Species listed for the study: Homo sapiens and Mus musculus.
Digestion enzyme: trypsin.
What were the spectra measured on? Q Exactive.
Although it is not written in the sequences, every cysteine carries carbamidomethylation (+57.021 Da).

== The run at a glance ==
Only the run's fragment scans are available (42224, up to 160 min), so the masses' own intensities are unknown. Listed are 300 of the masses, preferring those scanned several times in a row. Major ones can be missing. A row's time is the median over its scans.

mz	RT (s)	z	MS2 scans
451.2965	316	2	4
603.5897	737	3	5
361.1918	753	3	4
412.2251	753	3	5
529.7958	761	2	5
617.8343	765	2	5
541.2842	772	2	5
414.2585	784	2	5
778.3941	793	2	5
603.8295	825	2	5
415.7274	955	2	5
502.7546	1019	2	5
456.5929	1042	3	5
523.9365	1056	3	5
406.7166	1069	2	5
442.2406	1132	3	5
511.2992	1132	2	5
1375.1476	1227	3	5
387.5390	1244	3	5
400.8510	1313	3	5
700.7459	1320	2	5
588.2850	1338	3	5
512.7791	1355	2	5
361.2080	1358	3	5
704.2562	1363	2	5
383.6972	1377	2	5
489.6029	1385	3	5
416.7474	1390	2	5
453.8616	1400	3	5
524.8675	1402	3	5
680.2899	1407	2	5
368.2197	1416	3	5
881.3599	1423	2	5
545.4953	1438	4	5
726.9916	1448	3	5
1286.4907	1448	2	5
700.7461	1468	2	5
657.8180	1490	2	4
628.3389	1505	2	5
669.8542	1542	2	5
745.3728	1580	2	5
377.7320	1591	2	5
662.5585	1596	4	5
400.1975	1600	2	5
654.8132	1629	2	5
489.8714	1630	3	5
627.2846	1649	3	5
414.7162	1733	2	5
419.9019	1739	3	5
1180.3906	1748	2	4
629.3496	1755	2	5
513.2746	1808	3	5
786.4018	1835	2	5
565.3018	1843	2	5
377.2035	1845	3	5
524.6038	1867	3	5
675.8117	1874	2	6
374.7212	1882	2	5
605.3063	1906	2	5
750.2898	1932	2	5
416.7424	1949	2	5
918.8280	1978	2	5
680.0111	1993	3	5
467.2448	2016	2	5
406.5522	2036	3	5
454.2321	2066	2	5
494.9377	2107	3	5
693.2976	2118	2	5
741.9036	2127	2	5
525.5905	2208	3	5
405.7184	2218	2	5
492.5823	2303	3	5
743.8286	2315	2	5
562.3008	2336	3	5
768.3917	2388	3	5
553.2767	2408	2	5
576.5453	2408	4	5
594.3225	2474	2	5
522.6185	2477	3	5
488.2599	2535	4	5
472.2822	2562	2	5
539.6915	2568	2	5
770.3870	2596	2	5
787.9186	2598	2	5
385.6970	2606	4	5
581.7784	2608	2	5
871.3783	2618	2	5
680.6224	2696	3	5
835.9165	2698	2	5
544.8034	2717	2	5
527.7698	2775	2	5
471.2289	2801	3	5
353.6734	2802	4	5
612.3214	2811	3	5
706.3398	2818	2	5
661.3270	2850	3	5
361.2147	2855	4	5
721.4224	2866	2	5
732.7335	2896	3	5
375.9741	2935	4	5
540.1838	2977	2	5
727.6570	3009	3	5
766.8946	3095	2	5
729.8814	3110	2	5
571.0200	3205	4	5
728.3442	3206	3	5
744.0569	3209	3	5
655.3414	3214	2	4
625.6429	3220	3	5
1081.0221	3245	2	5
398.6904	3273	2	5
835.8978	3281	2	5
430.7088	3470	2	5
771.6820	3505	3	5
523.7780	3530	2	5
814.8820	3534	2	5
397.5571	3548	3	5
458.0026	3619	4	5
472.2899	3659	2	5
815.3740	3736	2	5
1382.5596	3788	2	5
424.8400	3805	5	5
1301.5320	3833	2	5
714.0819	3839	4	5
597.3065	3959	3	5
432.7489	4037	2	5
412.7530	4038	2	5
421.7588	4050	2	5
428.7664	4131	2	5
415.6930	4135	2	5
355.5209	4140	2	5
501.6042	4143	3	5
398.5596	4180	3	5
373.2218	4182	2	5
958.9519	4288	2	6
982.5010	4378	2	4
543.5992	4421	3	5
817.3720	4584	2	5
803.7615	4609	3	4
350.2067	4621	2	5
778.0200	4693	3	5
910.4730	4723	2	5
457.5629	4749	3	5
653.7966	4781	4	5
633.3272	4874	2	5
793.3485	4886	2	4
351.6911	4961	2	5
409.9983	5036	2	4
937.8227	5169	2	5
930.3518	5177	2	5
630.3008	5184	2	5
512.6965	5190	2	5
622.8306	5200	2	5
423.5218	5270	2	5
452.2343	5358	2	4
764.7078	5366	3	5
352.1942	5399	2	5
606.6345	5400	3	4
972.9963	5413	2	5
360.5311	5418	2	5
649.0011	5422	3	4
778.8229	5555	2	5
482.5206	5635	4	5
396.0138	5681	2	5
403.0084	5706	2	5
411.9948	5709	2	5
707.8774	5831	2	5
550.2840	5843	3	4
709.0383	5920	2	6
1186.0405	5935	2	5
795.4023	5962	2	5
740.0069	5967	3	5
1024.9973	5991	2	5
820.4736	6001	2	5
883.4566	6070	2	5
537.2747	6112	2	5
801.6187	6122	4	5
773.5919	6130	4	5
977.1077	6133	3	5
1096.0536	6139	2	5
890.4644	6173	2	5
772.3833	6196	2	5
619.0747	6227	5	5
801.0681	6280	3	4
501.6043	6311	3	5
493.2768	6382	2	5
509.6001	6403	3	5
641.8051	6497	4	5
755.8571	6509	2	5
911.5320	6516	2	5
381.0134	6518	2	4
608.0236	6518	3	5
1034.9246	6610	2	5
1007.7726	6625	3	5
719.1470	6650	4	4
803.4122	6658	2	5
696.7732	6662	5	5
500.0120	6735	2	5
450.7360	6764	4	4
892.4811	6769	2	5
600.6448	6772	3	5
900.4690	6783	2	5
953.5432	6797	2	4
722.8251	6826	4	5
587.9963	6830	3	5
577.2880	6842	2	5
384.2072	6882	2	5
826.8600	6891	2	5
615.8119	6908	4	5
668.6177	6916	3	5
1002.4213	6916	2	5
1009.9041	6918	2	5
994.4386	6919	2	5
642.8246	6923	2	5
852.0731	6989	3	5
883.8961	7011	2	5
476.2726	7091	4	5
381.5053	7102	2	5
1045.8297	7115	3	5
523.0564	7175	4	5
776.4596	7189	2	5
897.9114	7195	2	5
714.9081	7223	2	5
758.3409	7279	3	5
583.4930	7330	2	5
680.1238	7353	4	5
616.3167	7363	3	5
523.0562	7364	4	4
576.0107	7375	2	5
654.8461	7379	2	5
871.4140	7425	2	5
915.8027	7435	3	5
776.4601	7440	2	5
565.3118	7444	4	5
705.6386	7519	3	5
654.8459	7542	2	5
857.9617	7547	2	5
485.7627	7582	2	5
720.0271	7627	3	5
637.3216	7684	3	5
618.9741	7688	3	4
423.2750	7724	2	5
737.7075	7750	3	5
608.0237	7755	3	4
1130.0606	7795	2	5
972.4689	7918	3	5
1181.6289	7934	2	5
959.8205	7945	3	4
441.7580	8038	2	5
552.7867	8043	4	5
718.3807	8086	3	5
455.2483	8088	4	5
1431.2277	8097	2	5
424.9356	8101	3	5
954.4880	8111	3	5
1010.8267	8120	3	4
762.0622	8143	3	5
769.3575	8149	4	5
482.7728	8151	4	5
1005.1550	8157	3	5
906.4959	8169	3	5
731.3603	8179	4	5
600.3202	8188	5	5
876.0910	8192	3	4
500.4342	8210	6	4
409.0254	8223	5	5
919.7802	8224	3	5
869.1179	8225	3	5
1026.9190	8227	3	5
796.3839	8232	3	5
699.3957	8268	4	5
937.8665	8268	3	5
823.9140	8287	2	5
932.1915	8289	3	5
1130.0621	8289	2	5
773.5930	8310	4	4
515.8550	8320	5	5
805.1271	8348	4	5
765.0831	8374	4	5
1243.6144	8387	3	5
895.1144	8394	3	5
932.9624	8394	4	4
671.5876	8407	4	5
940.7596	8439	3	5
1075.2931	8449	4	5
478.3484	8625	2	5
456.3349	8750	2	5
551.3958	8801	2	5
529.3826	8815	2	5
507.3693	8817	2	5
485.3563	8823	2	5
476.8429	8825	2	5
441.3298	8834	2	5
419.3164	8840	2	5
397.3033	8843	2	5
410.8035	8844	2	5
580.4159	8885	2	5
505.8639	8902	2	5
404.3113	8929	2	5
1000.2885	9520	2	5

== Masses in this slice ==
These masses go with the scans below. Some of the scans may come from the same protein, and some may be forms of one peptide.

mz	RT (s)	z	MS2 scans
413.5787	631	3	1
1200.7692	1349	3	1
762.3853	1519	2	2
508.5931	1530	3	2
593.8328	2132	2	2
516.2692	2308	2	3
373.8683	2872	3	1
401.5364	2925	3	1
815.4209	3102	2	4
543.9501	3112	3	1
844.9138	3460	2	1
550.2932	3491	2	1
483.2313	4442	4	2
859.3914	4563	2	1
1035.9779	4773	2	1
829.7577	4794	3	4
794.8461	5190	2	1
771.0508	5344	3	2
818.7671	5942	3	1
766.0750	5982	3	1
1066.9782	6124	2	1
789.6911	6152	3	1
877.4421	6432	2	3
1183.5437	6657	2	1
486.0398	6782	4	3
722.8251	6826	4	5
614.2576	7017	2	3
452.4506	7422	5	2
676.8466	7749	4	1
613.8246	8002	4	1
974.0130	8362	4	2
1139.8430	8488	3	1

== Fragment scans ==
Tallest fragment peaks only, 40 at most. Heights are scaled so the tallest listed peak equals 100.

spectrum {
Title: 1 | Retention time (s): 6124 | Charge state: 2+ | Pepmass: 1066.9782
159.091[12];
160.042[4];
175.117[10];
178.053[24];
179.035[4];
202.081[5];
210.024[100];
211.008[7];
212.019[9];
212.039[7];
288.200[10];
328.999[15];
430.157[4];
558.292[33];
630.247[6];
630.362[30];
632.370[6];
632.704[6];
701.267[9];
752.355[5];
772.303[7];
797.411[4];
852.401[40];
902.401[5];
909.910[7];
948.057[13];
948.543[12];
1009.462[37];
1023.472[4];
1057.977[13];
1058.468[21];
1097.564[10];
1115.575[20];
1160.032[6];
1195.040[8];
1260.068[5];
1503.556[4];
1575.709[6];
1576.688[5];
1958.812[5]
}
Peptide: DAQDAEAAMDGAELDGRELR - 0.99
Labelled peaks:
175.12 y1
288.20 y2
630.36 y5
1115.58 y10
558.29 y10²⁺
752.36 y14²⁺
852.40 y16²⁺
909.91 y17²⁺
1009.46 y19²⁺
430.16 b4
630.25 b6
701.27 b7
772.30 b8
1503.56 b15
1958.81 b19
1097.56 y10-H2O
1057.98 precursor-H2O²⁺
1058.47 precursor-NH3²⁺

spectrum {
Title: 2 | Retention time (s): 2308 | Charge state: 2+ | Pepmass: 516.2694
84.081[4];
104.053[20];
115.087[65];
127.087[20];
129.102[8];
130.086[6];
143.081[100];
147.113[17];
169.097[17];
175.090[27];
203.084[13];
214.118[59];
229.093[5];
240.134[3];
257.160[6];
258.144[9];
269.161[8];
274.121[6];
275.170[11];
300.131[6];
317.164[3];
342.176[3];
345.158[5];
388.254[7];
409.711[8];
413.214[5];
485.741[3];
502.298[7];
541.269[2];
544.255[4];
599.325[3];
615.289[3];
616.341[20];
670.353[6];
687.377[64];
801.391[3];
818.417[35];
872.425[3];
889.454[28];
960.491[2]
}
Peptide: AAAMANNLQK - 0.99
Labelled peaks:
147.11 y1
275.17 y2
388.25 y3
502.30 y4
616.34 y5
687.38 y6
818.42 y7
409.71 y7²⁺
889.45 y8
960.49 y9
143.08 b2
214.12 b3
345.16 b4
129.10 y1-H2O
130.09 y1-NH3
257.16 y2-H2O
258.14 y2-NH3
670.35 y6-NH3
801.39 y7-NH3
872.43 y8-NH3
115.09 a2
317.16 a4
175.09 AM-CO internal
203.08 AM internal
229.09 NN internal
274.12 AAM internal
300.13 ANN internal
342.18 NNL internal
413.21 ANNL internal
84.08 imm(K-NH3)
104.05 imm(M)

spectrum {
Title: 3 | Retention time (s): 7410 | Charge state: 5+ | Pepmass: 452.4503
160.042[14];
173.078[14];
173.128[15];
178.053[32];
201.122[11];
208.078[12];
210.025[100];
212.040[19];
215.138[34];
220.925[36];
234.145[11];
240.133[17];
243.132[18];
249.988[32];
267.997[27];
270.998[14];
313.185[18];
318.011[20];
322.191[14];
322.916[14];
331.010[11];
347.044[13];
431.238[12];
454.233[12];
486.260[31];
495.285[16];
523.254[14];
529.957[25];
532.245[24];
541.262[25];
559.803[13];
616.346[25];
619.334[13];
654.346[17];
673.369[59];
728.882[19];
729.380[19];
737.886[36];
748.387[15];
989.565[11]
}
Peptide: QKVDSLLENLEKIEKEQSK - 0.99
Labelled peaks:
234.15 y2
619.33 y5
748.39 y6
431.24 y7²⁺
989.57 y8
495.29 y8²⁺
559.80 y9²⁺
616.35 y10²⁺
673.37 y11²⁺
737.89 y12²⁺
529.96 y13³⁺
728.88 y12-H2O²⁺
729.38 y12-NH3²⁺
240.13 b2-NH3
454.23 b4-NH3
541.26 b5-NH3
654.35 b6-NH3

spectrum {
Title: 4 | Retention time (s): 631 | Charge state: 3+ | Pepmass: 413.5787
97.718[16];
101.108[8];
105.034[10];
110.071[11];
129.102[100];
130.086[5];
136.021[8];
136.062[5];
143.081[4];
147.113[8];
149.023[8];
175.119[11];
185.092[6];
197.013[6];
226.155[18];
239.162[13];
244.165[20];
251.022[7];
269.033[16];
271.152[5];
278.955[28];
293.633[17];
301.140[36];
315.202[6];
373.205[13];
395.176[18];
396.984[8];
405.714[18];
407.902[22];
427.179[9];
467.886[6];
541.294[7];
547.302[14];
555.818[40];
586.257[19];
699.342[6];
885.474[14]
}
Peptide: KPKKEANQAPK - 0.99
Labelled peaks:
147.11 y1
244.17 y2
315.20 y3
885.47 y8
555.82 y10²⁺
226.16 b2
129.10 y1-H2O
130.09 y1-NH3
547.30 y10-NH3²⁺
101.11 a1
407.90 precursor-NH3³⁺

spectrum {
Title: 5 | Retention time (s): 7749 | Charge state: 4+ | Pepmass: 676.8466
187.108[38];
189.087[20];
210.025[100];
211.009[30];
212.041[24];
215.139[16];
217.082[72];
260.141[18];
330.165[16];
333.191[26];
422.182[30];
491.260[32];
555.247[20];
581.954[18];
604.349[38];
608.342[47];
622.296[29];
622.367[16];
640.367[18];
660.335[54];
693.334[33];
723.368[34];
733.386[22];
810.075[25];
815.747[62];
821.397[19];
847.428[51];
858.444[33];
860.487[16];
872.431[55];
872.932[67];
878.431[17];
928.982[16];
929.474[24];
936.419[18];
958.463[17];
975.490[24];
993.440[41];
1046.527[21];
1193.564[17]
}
Peptide: MKGELEQTKDKLEQAQNELSAWK - 0.90
Labelled peaks:
333.19 y2
491.26 y4
604.35 y5
733.39 y6
847.43 y7
975.49 y8
1046.53 y9
815.75 y21³⁺
858.44 y22³⁺
260.14 b2
929.47 b16²⁺
958.46 y8-NH3
330.17 ELS internal

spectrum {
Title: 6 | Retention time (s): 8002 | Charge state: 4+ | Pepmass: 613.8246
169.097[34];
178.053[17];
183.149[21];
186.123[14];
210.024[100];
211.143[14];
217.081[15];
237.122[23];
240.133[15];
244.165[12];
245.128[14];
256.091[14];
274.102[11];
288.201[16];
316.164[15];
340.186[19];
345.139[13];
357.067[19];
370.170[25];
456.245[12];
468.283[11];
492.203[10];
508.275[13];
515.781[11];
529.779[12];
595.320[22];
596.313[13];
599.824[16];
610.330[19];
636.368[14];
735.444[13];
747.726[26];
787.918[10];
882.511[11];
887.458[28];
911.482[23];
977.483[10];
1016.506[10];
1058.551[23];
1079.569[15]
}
Peptide: no peptide assigned

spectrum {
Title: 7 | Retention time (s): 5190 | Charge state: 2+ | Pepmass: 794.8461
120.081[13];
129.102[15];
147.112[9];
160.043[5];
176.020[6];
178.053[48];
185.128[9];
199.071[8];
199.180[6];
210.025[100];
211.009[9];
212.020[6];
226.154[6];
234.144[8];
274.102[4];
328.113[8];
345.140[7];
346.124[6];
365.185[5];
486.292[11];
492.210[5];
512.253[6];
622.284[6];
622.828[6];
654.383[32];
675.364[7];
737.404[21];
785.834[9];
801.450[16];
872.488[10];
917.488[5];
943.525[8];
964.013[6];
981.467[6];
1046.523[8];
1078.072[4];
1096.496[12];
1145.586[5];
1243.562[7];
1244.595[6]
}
Peptide: ESEFDDEPKFMSK - 0.99
Labelled peaks:
147.11 y1
234.14 y2
365.19 y3
512.25 y4
737.40 y6
981.47 y8
1096.50 y9
1243.56 y10
622.28 y10²⁺
346.12 b3
129.10 y1-H2O
199.07 b2-H2O
328.11 b3-H2O
785.83 precursor-H2O²⁺
120.08 imm(F)

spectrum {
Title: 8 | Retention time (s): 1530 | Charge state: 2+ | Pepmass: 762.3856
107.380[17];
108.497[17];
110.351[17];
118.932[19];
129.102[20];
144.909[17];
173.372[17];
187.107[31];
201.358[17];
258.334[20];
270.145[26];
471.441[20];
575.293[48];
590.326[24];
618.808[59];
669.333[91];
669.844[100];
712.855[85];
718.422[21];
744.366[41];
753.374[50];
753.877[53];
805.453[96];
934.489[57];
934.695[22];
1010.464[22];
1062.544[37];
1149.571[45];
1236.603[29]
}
Peptide: VSTSSQESKTTNVR - 0.99
Labelled peaks:
590.33 y5
718.42 y6
805.45 y7
934.49 y8
1062.54 y9
1149.57 y10
575.29 y10²⁺
1236.60 y11
618.81 y11²⁺
669.33 y12²⁺
712.86 y13²⁺
187.11 b2
270.15 b3-H2O
753.37 precursor-H2O²⁺
753.88 precursor-NH3²⁺

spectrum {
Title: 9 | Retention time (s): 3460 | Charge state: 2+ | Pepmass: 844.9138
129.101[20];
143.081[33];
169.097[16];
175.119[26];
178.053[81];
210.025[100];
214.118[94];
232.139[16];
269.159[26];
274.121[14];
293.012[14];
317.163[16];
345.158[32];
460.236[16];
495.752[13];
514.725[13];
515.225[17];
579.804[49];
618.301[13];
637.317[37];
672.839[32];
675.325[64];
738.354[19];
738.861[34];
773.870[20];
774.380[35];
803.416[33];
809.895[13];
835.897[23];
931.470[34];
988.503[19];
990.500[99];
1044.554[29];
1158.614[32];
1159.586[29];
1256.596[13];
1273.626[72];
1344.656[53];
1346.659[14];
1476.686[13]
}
Relative to scan 2, this peptide measures about 657.29 Da heavier. The peaks in common include that scan's b2, b3 and b4. Shifted by that mass, divided by the ion's charge: scan 2's y5 to 1273.63 (y12 here), y6 to 1344.66 (y13 here), y7²⁺ to 738.35 (y14²⁺ here).
Peptide: AAAMAN[+0.9840]NLQKGSAGPMR - 0.50; or AAAMANN[+0.9840]LQKGSAGPMR - 0.45
Labelled peaks for the first candidate:
175.12 y1
460.24 y4
618.30 y6
675.33 y7
803.42 y8
931.47 y9
1044.55 y10
579.80 y11²⁺
1273.63 y12
637.32 y12²⁺
1344.66 y13
672.84 y13²⁺
738.35 y14²⁺
773.87 y15²⁺
143.08 b2
214.12 b3
345.16 b4
1256.60 y12-NH3
317.16 a4
835.90 precursor-H2O²⁺
274.12 AAM internal
738.86 y14²⁺+i

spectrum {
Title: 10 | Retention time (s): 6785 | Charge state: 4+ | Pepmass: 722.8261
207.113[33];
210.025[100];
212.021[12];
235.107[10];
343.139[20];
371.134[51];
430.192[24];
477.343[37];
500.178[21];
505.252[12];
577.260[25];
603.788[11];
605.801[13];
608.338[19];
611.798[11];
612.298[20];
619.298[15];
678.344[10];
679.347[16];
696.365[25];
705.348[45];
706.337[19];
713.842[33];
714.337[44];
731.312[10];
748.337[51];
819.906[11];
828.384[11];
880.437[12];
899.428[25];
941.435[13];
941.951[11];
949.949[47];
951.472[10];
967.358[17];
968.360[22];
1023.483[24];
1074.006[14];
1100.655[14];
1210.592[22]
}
Peptide: no reliable match

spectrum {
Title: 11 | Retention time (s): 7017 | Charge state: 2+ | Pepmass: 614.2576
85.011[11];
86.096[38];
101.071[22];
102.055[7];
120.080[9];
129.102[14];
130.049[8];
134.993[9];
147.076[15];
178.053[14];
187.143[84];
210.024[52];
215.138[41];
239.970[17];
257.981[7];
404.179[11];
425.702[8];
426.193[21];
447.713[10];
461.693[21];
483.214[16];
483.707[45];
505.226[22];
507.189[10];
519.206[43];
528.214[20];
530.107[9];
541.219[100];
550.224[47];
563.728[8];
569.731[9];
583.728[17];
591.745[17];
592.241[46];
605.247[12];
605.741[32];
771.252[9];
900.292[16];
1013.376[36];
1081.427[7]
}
Peptide: unidentified

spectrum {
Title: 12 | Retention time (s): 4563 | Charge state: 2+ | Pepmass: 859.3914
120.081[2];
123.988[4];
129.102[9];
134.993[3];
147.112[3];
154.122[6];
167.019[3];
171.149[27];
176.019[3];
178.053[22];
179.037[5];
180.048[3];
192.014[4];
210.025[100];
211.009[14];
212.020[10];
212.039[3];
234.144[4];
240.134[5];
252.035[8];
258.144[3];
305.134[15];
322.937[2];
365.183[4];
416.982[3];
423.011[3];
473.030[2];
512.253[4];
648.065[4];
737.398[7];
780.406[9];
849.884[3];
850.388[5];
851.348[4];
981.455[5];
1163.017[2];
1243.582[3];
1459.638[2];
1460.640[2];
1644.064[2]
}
Peptide: KESEFDDEPKFMSK with an M+1 precursor - 0.99
Labelled peaks:
147.11 y1
234.14 y2
365.18 y3
512.25 y4
737.40 y6
1459.64 y12
258.14 b2
129.10 y1-H2O
240.13 b2-H2O
849.88 precursor-H2O²⁺
120.08 imm(F)
850.39 precursor-H2O²⁺+i
1460.64 y12+i

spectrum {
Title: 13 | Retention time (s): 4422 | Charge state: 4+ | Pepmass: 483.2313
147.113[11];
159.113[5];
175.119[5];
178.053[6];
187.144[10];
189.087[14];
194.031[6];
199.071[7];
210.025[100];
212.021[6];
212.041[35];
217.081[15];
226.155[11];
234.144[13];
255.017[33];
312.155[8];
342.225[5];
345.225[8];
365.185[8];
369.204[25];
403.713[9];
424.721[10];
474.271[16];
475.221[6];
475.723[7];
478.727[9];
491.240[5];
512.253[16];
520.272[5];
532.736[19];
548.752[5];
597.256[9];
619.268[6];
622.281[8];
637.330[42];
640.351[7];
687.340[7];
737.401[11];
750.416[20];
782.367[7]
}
Compared with scan 7, the neutral mass is about 341.22 Da heavier. The peaks in common include that scan's y1, y2, y3, y4, y6 and y10²⁺. Shifted by that mass: scan 7's b3 to 687.34 (b6 here).
Peptide: GRKESEFDDEPKFMSK - 0.99
Labelled peaks:
147.11 y1
234.14 y2
365.19 y3
512.25 y4
640.35 y5
737.40 y6
369.20 y6²⁺
491.24 y8²⁺
548.75 y9²⁺
622.28 y10²⁺
342.23 b3
687.34 b6
475.22 b8²⁺
532.74 b9²⁺
597.26 b10²⁺
424.72 y7-H2O²⁺
478.73 precursor-H2O⁴⁺
475.72 b8²⁺+i

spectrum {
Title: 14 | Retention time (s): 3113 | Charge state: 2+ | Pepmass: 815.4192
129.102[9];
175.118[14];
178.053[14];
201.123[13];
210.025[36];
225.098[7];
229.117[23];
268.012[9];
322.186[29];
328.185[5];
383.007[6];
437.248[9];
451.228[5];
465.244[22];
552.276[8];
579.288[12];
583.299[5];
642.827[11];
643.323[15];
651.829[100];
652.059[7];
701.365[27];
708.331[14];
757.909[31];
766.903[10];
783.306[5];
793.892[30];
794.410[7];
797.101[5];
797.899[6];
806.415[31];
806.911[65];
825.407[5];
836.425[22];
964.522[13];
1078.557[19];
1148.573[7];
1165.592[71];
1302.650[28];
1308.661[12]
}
Peptide: DLVHSNKKEQEFR - 0.99
Labelled peaks:
175.12 y1
322.19 y2
451.23 y3
579.29 y4
708.33 y5
836.43 y6
964.52 y7
1078.56 y8
1165.59 y9
583.30 y9²⁺
1302.65 y10
651.83 y10²⁺
701.37 y11²⁺
757.91 y12²⁺
229.12 b2
328.19 b3
465.24 b4
552.28 b5
794.41 b7
1308.66 b11
1148.57 y9-NH3
642.83 y10-H2O²⁺
201.12 a2
437.25 a4
806.42 precursor-H2O²⁺
806.91 precursor-NH3²⁺
225.10 HS internal
643.32 y10-H2O²⁺+i

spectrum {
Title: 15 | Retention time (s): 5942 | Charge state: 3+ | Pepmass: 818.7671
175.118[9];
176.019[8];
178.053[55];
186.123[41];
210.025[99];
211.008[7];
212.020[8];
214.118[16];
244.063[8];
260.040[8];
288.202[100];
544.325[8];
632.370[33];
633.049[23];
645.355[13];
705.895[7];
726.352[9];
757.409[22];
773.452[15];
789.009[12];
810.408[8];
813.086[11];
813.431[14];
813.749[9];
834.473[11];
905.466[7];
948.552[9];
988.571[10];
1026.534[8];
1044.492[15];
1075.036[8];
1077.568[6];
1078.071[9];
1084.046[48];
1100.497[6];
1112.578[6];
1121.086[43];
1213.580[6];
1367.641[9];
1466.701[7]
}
Peptide: NVSEELDRTPPEVSKKLEDIR - 0.99
Labelled peaks:
175.12 y1
288.20 y2
645.36 y5
773.45 y6
988.57 y8
544.33 y9²⁺
705.90 y12²⁺
834.47 y14²⁺
1077.57 y18²⁺
1121.09 y19²⁺
214.12 b2
1044.49 b9
1367.64 b12
1466.70 b13
905.47 b16²⁺
1026.53 b18²⁺
1084.05 b19²⁺
1112.58 y19-NH3²⁺
1075.04 b19-H2O²⁺
186.12 a2
813.09 precursor-NH3³⁺
1078.07 y18²⁺+i

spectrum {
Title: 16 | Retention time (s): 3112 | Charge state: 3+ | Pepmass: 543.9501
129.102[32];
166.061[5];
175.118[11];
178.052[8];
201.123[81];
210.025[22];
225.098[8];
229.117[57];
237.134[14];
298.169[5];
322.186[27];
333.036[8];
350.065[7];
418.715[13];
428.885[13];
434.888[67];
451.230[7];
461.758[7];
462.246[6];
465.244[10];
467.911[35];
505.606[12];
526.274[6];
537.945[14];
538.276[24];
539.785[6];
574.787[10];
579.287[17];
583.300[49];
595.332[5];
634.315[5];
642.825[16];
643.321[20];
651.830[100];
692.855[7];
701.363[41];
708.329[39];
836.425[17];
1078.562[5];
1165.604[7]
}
Same neutral mass as scan 14, in a different charge state and at about the same time. Shared peaks include that scan's y4, y5, y6, y8, y9, y9²⁺, y10²⁺ and y11²⁺.
Peptide: DLVHSNKKEQEFR - 0.99
Labelled peaks:
175.12 y1
322.19 y2
451.23 y3
579.29 y4
708.33 y5
836.43 y6
418.72 y6²⁺
1078.56 y8
539.79 y8²⁺
1165.60 y9
583.30 y9²⁺
651.83 y10²⁺
434.89 y10³⁺
701.36 y11²⁺
467.91 y11³⁺
505.61 y12³⁺
229.12 b2
465.24 b4
461.76 b8²⁺
526.27 b9²⁺
574.79 y9-NH3²⁺
642.83 y10-H2O²⁺
643.32 y10-NH3²⁺
692.86 y11-NH3²⁺
201.12 a2
537.95 precursor-H2O³⁺
538.28 precursor-NH3³⁺
225.10 HS internal
237.13 VH internal

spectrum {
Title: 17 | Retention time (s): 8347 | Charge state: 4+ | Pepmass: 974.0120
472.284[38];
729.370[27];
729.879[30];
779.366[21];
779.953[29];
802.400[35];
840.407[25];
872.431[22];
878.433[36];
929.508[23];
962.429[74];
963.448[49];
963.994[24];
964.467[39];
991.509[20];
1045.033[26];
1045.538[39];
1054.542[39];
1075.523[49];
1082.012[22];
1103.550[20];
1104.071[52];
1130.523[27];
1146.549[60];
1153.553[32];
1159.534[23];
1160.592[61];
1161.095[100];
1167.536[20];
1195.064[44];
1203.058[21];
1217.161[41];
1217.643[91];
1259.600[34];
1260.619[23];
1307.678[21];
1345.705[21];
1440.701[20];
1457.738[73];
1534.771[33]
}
Peptide: none found

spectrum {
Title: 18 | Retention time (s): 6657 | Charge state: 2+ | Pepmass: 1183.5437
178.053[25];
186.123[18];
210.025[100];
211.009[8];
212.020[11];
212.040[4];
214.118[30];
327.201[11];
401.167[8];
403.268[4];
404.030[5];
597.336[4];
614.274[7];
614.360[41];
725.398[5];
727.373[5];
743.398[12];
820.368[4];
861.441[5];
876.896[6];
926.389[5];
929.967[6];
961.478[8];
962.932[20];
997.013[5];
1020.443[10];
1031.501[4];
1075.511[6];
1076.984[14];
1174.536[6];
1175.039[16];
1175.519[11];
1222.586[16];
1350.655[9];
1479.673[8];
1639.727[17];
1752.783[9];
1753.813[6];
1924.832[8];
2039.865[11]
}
Peptide: NVIDGDLCEQFNSMEPNKQK - 0.99
Labelled peaks:
403.27 y3
614.36 y5
743.40 y6
961.48 y8
1075.51 y9
1222.59 y10
1350.66 y11
1479.67 y12
1639.73 y13
820.37 y13²⁺
1752.78 y14
876.90 y14²⁺
1924.83 y16
962.93 y16²⁺
2039.87 y17
1020.44 y17²⁺
1076.98 y18²⁺
214.12 b2
327.20 b3
614.27 b6
727.37 b7
597.34 y5-NH3
725.40 y6-H2O
186.12 a2
1174.54 precursor-H2O²⁺
1175.04 precursor-NH3²⁺
401.17 IDGD internal

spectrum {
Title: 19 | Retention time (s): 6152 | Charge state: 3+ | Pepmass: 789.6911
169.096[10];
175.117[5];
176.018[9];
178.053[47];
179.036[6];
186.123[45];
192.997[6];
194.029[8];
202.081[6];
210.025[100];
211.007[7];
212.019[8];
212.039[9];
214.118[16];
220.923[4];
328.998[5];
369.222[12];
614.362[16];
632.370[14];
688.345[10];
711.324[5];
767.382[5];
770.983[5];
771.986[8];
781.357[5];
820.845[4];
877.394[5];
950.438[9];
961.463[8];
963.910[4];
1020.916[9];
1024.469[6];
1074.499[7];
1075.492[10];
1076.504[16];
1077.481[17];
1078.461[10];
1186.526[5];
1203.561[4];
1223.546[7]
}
Against scan 18, this peptide measures about 0.98 Da heavier. The peaks in common include scan 18's b2, y5 and y8. Moved by the same mass, divided by the ion's charge: that scan's y9 to 1076.50, y13²⁺ to 820.85, y14²⁺ to 877.39, y17²⁺ to 1020.92, y18²⁺ to 1077.48.
Peptide: NVIDGDLCEQFN[+0.9840]SMEPNKQK - 0.90
Labelled peaks:
614.36 y5
961.46 y8
1076.50 y9
820.85 y13²⁺
877.39 y14²⁺
1020.92 y17²⁺
1077.48 y18²⁺
214.12 b2
186.12 a2

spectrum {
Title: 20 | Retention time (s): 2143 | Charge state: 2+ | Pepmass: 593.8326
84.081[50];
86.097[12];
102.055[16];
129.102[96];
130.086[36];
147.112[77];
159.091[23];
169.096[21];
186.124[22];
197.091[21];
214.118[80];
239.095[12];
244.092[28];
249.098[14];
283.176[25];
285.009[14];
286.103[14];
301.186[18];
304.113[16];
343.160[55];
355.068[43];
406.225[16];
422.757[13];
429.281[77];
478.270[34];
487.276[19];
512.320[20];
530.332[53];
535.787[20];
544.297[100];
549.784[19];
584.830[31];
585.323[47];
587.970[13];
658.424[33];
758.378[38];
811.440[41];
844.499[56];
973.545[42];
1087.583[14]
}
Peptide: VNEWKTPGKK - 0.99
Labelled peaks:
147.11 y1
429.28 y4
530.33 y5
658.42 y6
844.50 y7
422.76 y7²⁺
973.55 y8
487.28 y8²⁺
1087.58 y9
544.30 y9²⁺
214.12 b2
343.16 b3
758.38 b6
129.10 y1-H2O
130.09 y1-NH3
512.32 y5-H2O
478.27 y8-H2O²⁺
535.79 y9-NH3²⁺
197.09 b2-NH3
186.12 a2
584.83 precursor-H2O²⁺
585.32 precursor-NH3²⁺
244.09 NE internal
283.18 PGK internal
84.08 imm(K-NH3)
102.06 imm(E)
159.09 imm(W)

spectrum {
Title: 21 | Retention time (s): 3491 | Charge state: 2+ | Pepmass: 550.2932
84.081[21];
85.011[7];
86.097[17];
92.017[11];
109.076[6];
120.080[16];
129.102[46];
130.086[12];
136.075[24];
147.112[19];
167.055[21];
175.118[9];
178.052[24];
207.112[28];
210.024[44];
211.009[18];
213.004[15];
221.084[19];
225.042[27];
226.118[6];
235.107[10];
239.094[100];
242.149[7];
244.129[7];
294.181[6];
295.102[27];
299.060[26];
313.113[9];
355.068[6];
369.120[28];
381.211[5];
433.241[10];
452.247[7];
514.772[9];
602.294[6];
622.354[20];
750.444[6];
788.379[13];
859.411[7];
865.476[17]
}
Peptide: AYDKAVASFK - 0.99
Labelled peaks:
147.11 y1
294.18 y2
381.21 y3
452.25 y4
622.35 y6
750.44 y7
865.48 y8
433.24 y8²⁺
514.77 y9²⁺
235.11 b2
129.10 y1-H2O
130.09 y1-NH3
207.11 a2
242.15 AVA internal
84.08 imm(K-NH3)
120.08 imm(F)
136.08 imm(Y)

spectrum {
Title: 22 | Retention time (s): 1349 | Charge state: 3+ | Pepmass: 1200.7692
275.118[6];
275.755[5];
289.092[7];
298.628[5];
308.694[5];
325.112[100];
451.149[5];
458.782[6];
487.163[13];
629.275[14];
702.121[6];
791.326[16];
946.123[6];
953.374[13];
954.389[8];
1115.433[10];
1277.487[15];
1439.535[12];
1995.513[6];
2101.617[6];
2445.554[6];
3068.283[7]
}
Peptide: no peptide assigned

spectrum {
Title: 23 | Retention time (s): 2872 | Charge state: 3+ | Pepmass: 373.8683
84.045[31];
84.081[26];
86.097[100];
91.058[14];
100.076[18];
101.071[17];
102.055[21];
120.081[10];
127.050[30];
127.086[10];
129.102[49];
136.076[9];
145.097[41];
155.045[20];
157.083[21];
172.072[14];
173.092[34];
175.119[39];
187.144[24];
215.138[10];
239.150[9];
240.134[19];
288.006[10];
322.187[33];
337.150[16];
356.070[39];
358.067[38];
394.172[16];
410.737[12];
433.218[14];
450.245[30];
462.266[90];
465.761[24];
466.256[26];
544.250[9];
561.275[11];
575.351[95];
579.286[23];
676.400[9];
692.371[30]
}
Peptide: GNQKLEQFR - 0.99
Labelled peaks:
175.12 y1
322.19 y2
450.25 y3
579.29 y4
692.37 y5
410.74 y6²⁺
172.07 b2
433.22 y3-NH3
561.28 y4-H2O
465.76 y7-H2O²⁺
466.26 y7-NH3²⁺
155.05 b2-NH3
84.05 imm(E-H2O)
84.08 imm(K-NH3)
86.10 imm(L/I)
101.07 imm(Q)
102.06 imm(E)
120.08 imm(F)

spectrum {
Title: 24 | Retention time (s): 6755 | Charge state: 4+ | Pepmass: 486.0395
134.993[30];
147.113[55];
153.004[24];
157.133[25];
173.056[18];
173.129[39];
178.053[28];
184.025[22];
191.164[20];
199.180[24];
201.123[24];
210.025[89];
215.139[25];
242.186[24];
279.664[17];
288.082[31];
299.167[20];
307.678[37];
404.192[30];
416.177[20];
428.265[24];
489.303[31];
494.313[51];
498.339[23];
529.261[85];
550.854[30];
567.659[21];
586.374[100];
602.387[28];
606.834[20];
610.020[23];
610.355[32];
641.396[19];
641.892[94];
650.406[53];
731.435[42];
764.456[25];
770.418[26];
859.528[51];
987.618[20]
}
Peptide: LKGDDLQAIKKELTQIK - 0.99
Labelled peaks:
147.11 y1
489.30 y4
602.39 y5
731.44 y6
859.53 y7
987.62 y8
494.31 y8²⁺
550.85 y9²⁺
586.37 y10²⁺
650.41 y11²⁺
764.46 y13²⁺
610.02 y16³⁺
242.19 b2
529.26 b5
641.40 y11-H2O²⁺
641.89 y11-NH3²⁺
173.06 GD internal
215.14 LT internal
288.08 GDD internal
416.18 KGDD internal
610.36 y16³⁺+i

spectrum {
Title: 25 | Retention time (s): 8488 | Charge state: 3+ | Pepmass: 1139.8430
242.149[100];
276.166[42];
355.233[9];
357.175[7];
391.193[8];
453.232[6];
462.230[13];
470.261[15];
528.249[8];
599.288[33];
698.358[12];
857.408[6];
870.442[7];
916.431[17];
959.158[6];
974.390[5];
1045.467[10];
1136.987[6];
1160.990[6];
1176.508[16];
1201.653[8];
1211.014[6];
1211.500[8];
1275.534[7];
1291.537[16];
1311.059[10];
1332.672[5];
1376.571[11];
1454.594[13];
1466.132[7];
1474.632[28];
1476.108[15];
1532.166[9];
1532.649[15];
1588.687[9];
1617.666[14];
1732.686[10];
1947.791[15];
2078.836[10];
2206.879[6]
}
Peptide: LQIDPVMAETLQMSQDYYDMESMVHADTR - 0.99
Labelled peaks:
276.17 y2
391.19 y3
462.23 y4
599.29 y5
698.36 y6
916.43 y8
1045.47 y9
1176.51 y10
1291.54 y11
1454.59 y12
1617.67 y13
1732.69 y14
1947.79 y16
974.39 y16²⁺
2078.84 y17
2206.88 y18
1211.01 y20²⁺
1275.53 y21²⁺
1311.06 y22²⁺
1376.57 y23²⁺
1474.63 y25²⁺
1588.69 y27²⁺
242.15 b2
355.23 b3
470.26 b4
1466.13 y25-NH3²⁺
453.23 b4-NH3
357.18 QID internal
528.25 PVMAE internal

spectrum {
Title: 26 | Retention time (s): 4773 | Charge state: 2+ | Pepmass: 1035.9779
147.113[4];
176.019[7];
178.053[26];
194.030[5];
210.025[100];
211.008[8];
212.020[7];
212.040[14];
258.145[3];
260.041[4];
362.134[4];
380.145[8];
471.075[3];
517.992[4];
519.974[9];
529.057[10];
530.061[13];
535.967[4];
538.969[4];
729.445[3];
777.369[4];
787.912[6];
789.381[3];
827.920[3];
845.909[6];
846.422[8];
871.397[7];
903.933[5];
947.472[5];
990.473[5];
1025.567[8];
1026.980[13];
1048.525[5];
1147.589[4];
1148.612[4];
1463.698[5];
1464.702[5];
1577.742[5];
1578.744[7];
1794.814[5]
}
Peptide: YTDLNSNDVTGLRESEEK with an M+1 precursor - 0.70; or YTDLN[+0.9840]SNDVTGLRESEEK - 0.10
Labelled peaks for the first candidate:
147.11 y1
777.37 y6
947.47 y8
1048.53 y9
1147.59 y10
1463.70 y13
1577.74 y14
789.38 y14²⁺
845.91 y15²⁺
380.15 b3
1578.74 b14
1794.81 b16
258.15 y2-H2O
362.13 b3-H2O
1026.98 precursor-NH3²⁺
1464.70 y13+i

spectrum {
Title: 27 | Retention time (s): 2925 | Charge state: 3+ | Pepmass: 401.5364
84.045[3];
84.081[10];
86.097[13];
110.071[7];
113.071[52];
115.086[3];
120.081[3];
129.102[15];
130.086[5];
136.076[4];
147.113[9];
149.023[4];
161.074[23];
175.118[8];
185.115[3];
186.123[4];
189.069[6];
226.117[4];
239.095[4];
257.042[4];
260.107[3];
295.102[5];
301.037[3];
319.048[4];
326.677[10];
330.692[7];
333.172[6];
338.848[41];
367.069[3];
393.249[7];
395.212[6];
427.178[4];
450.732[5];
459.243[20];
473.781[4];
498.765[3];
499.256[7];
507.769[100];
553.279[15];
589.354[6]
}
Peptide: GMPQEERLSR - 0.99
Labelled peaks:
175.12 y1
330.69 y5²⁺
395.21 y6²⁺
459.24 y7²⁺
507.77 y8²⁺
338.85 y8³⁺
189.07 b2
450.73 y7-NH3²⁺
498.77 y8-H2O²⁺
499.26 y8-NH3²⁺
161.07 a2
226.12 PQ internal
84.05 imm(E-H2O)
86.10 imm(L/I)

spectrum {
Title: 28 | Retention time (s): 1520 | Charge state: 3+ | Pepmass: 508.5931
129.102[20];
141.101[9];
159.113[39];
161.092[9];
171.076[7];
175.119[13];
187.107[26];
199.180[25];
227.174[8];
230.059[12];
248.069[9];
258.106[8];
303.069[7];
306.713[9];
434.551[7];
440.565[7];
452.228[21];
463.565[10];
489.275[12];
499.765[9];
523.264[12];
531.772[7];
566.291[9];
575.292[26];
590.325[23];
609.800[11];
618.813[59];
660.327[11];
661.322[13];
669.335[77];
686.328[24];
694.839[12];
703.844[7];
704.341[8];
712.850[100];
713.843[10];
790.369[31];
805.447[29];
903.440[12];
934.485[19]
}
The same neutral mass as scan 8, in a different charge state and at about the same time. Shared peaks include scan 8's b2, y5, y7, y8, y10²⁺, y11²⁺, y12²⁺ and y13²⁺.
Peptide: VSTSSQESKTTNVR - 0.99
Labelled peaks:
175.12 y1
489.28 y4
590.33 y5
805.45 y7
934.49 y8
531.77 y9²⁺
575.29 y10²⁺
618.81 y11²⁺
669.34 y12²⁺
712.85 y13²⁺
187.11 b2
523.26 y9-NH3²⁺
566.29 y10-H2O²⁺
609.80 y11-H2O²⁺
660.33 y12-H2O²⁺
703.84 y13-H2O²⁺
704.34 y13-NH3²⁺
159.11 a2
258.11 QE internal

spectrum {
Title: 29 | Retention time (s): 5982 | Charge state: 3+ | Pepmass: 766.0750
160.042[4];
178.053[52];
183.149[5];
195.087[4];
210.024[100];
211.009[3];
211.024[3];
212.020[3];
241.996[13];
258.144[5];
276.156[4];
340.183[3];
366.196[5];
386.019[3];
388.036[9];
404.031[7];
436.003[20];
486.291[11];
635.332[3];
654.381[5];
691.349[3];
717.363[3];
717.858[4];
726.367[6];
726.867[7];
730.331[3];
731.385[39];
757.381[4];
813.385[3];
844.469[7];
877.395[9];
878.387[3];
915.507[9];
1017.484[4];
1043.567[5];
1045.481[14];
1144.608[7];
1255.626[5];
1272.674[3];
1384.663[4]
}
Peptide: HGYEKPTPIQTQAIPAIMSGR with an M+1 precursor - 0.90
Labelled peaks:
731.39 y7
366.20 y7²⁺
844.47 y8
915.51 y9
1043.57 y10
1144.61 y11
1272.67 y12
195.09 b2
813.39 b7
726.37 b13²⁺
717.36 b13-H2O²⁺
717.86 b13-NH3²⁺
726.87 b13²⁺+i

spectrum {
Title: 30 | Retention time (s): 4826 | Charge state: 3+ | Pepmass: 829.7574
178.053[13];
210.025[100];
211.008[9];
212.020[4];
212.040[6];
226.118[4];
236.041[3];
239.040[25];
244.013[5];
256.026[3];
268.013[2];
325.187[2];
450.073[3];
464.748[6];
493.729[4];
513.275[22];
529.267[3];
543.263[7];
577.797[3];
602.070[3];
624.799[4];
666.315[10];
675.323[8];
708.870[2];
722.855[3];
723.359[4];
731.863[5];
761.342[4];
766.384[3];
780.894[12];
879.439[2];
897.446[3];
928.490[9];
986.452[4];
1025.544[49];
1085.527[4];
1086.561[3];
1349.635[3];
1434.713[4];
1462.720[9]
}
Peptide: unassigned

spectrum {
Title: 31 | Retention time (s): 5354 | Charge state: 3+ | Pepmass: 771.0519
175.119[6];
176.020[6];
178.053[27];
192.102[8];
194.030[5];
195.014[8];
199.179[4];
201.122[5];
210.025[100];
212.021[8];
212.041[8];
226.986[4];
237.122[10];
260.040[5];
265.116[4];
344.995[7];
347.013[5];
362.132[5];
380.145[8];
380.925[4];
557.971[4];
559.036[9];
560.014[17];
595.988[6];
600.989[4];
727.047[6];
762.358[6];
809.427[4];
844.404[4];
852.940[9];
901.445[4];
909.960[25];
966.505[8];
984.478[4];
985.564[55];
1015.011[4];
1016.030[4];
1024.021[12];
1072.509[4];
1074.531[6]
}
Peptide: YTDLNSNDVTGLRESEEKLK - 0.90
Labelled peaks:
809.43 y14²⁺
852.94 y15²⁺
909.96 y16²⁺
966.51 y17²⁺
1024.02 y18²⁺
1074.53 y19²⁺
265.12 b2
380.15 b3
901.45 y16-NH3²⁺
1015.01 y18-H2O²⁺
362.13 b3-H2O
237.12 a2

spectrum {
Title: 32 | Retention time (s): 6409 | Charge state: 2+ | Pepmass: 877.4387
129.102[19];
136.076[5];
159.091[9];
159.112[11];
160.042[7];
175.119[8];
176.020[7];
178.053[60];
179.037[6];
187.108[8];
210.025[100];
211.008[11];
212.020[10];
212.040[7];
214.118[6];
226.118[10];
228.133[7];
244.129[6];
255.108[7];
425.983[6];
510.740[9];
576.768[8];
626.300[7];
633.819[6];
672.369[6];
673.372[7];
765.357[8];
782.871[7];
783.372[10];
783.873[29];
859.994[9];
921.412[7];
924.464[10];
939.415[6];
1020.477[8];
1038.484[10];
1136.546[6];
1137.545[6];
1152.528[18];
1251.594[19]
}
Peptide: HVQN[+0.9840]GLDSSVNVQGSVL - 0.80
Labelled peaks:
765.36 b7
939.42 b9
1038.48 b10
1152.53 b11
576.77 b11²⁺
1251.59 b12
626.30 b12²⁺
921.41 b9-H2O
1020.48 b10-H2O
510.74 b10-H2O²⁺

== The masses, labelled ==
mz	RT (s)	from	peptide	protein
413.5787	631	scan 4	KPKKEANQAPK	LRRC59
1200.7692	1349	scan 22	no label	-
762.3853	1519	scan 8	VSTSSQESKTTNVR	ZC3H14
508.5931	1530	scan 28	VSTSSQESKTTNVR	ZC3H14
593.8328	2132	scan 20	VNEWKTPGKK	SF3B3
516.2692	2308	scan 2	AAAMANNLQK	RBM39
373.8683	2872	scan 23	GNQKLEQFR	RP9
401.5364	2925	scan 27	GMPQEERLSR	DDX39B
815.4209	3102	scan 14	DLVHSNKKEQEFR	THRAP3
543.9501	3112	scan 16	DLVHSNKKEQEFR	THRAP3
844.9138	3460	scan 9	AAAMAN[+0.9840]NLQKGSAGPMR (site uncertain)	RBM39
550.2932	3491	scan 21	AYDKAVASFK	SMN1
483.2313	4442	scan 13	GRKESEFDDEPKFMSK	THRAP3
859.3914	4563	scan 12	KESEFDDEPKFMSK with an M+1 precursor	THRAP3
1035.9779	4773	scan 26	YTDLNSNDVTGLRESEEK with an M+1 precursor (modification uncertain)	WTAP
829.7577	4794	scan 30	no label	-
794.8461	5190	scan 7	ESEFDDEPKFMSK	THRAP3
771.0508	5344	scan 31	YTDLNSNDVTGLRESEEKLK	WTAP
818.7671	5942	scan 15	NVSEELDRTPPEVSKKLEDIR	SF3B3
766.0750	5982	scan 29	HGYEKPTPIQTQAIPAIMSGR with an M+1 precursor	DDX46
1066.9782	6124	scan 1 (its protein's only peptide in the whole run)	DAQDAEAAMDGAELDGRELR	SRSF8 (rests on one peptide)
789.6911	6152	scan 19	NVIDGDLCEQFN[+0.9840]SMEPNKQK	SF3B3
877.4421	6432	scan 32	HVQN[+0.9840]GLDSSVNVQGSVL (uncertain)	WTAP, if the peptide is right
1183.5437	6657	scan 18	NVIDGDLCEQFNSMEPNKQK	SF3B3
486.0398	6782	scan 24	LKGDDLQAIKKELTQIK	HNRNPC
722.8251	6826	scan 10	no label	-
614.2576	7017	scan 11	no label	-
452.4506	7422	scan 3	QKVDSLLENLEKIEKEQSK	HNRNPC (or a close relative)
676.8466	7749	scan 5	MKGELEQTKDKLEQAQNELSAWK	WTAP
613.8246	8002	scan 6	no label	-
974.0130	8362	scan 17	no label	-
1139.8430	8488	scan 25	LQIDPVMAETLQMSQDYYDMESMVHADTR	ZC3H14

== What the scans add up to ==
- Scans 2 and 9: 2 peptides of RNA-binding protein 39 (RBM39, Q14498). These scans cover residues 235-251 of its 530 residues.
- Scans 3 and 24: 2 peptides of Heterogeneous nuclear ribonucleoproteins C1/C2 (HNRNPC, P07910). These scans cover residues 188-223 of its 306 residues. 1 of the peptides could also come from a close relative.
- Scans 5, 26 and 31: 3 peptides of Pre-mRNA-splicing regulator WTAP (WTAP, Q15007). These scans cover residues 44-63 and 124-146 of its 396 residues. Scan 32 may belong here too.
- Scans 7, 12, 13, 14 and 16: 4 peptides of Thyroid hormone receptor-associated protein 3 (THRAP3, Q9Y2W1). These scans cover residues 440-455 and 596-608 of its 955 residues.
- Scans 8, 25 and 28: 2 peptides of Zinc finger CCCH domain-containing protein 14 (ZC3H14, Q6PJT7). These scans cover residues 131-144 and 437-465 of its 736 residues.
- Scans 15, 18, 19 and 20: 3 peptides of Splicing factor 3B subunit 3 (SF3B3, Q15393). These scans cover residues 533-542 and 1172-1212 of its 1217 residues.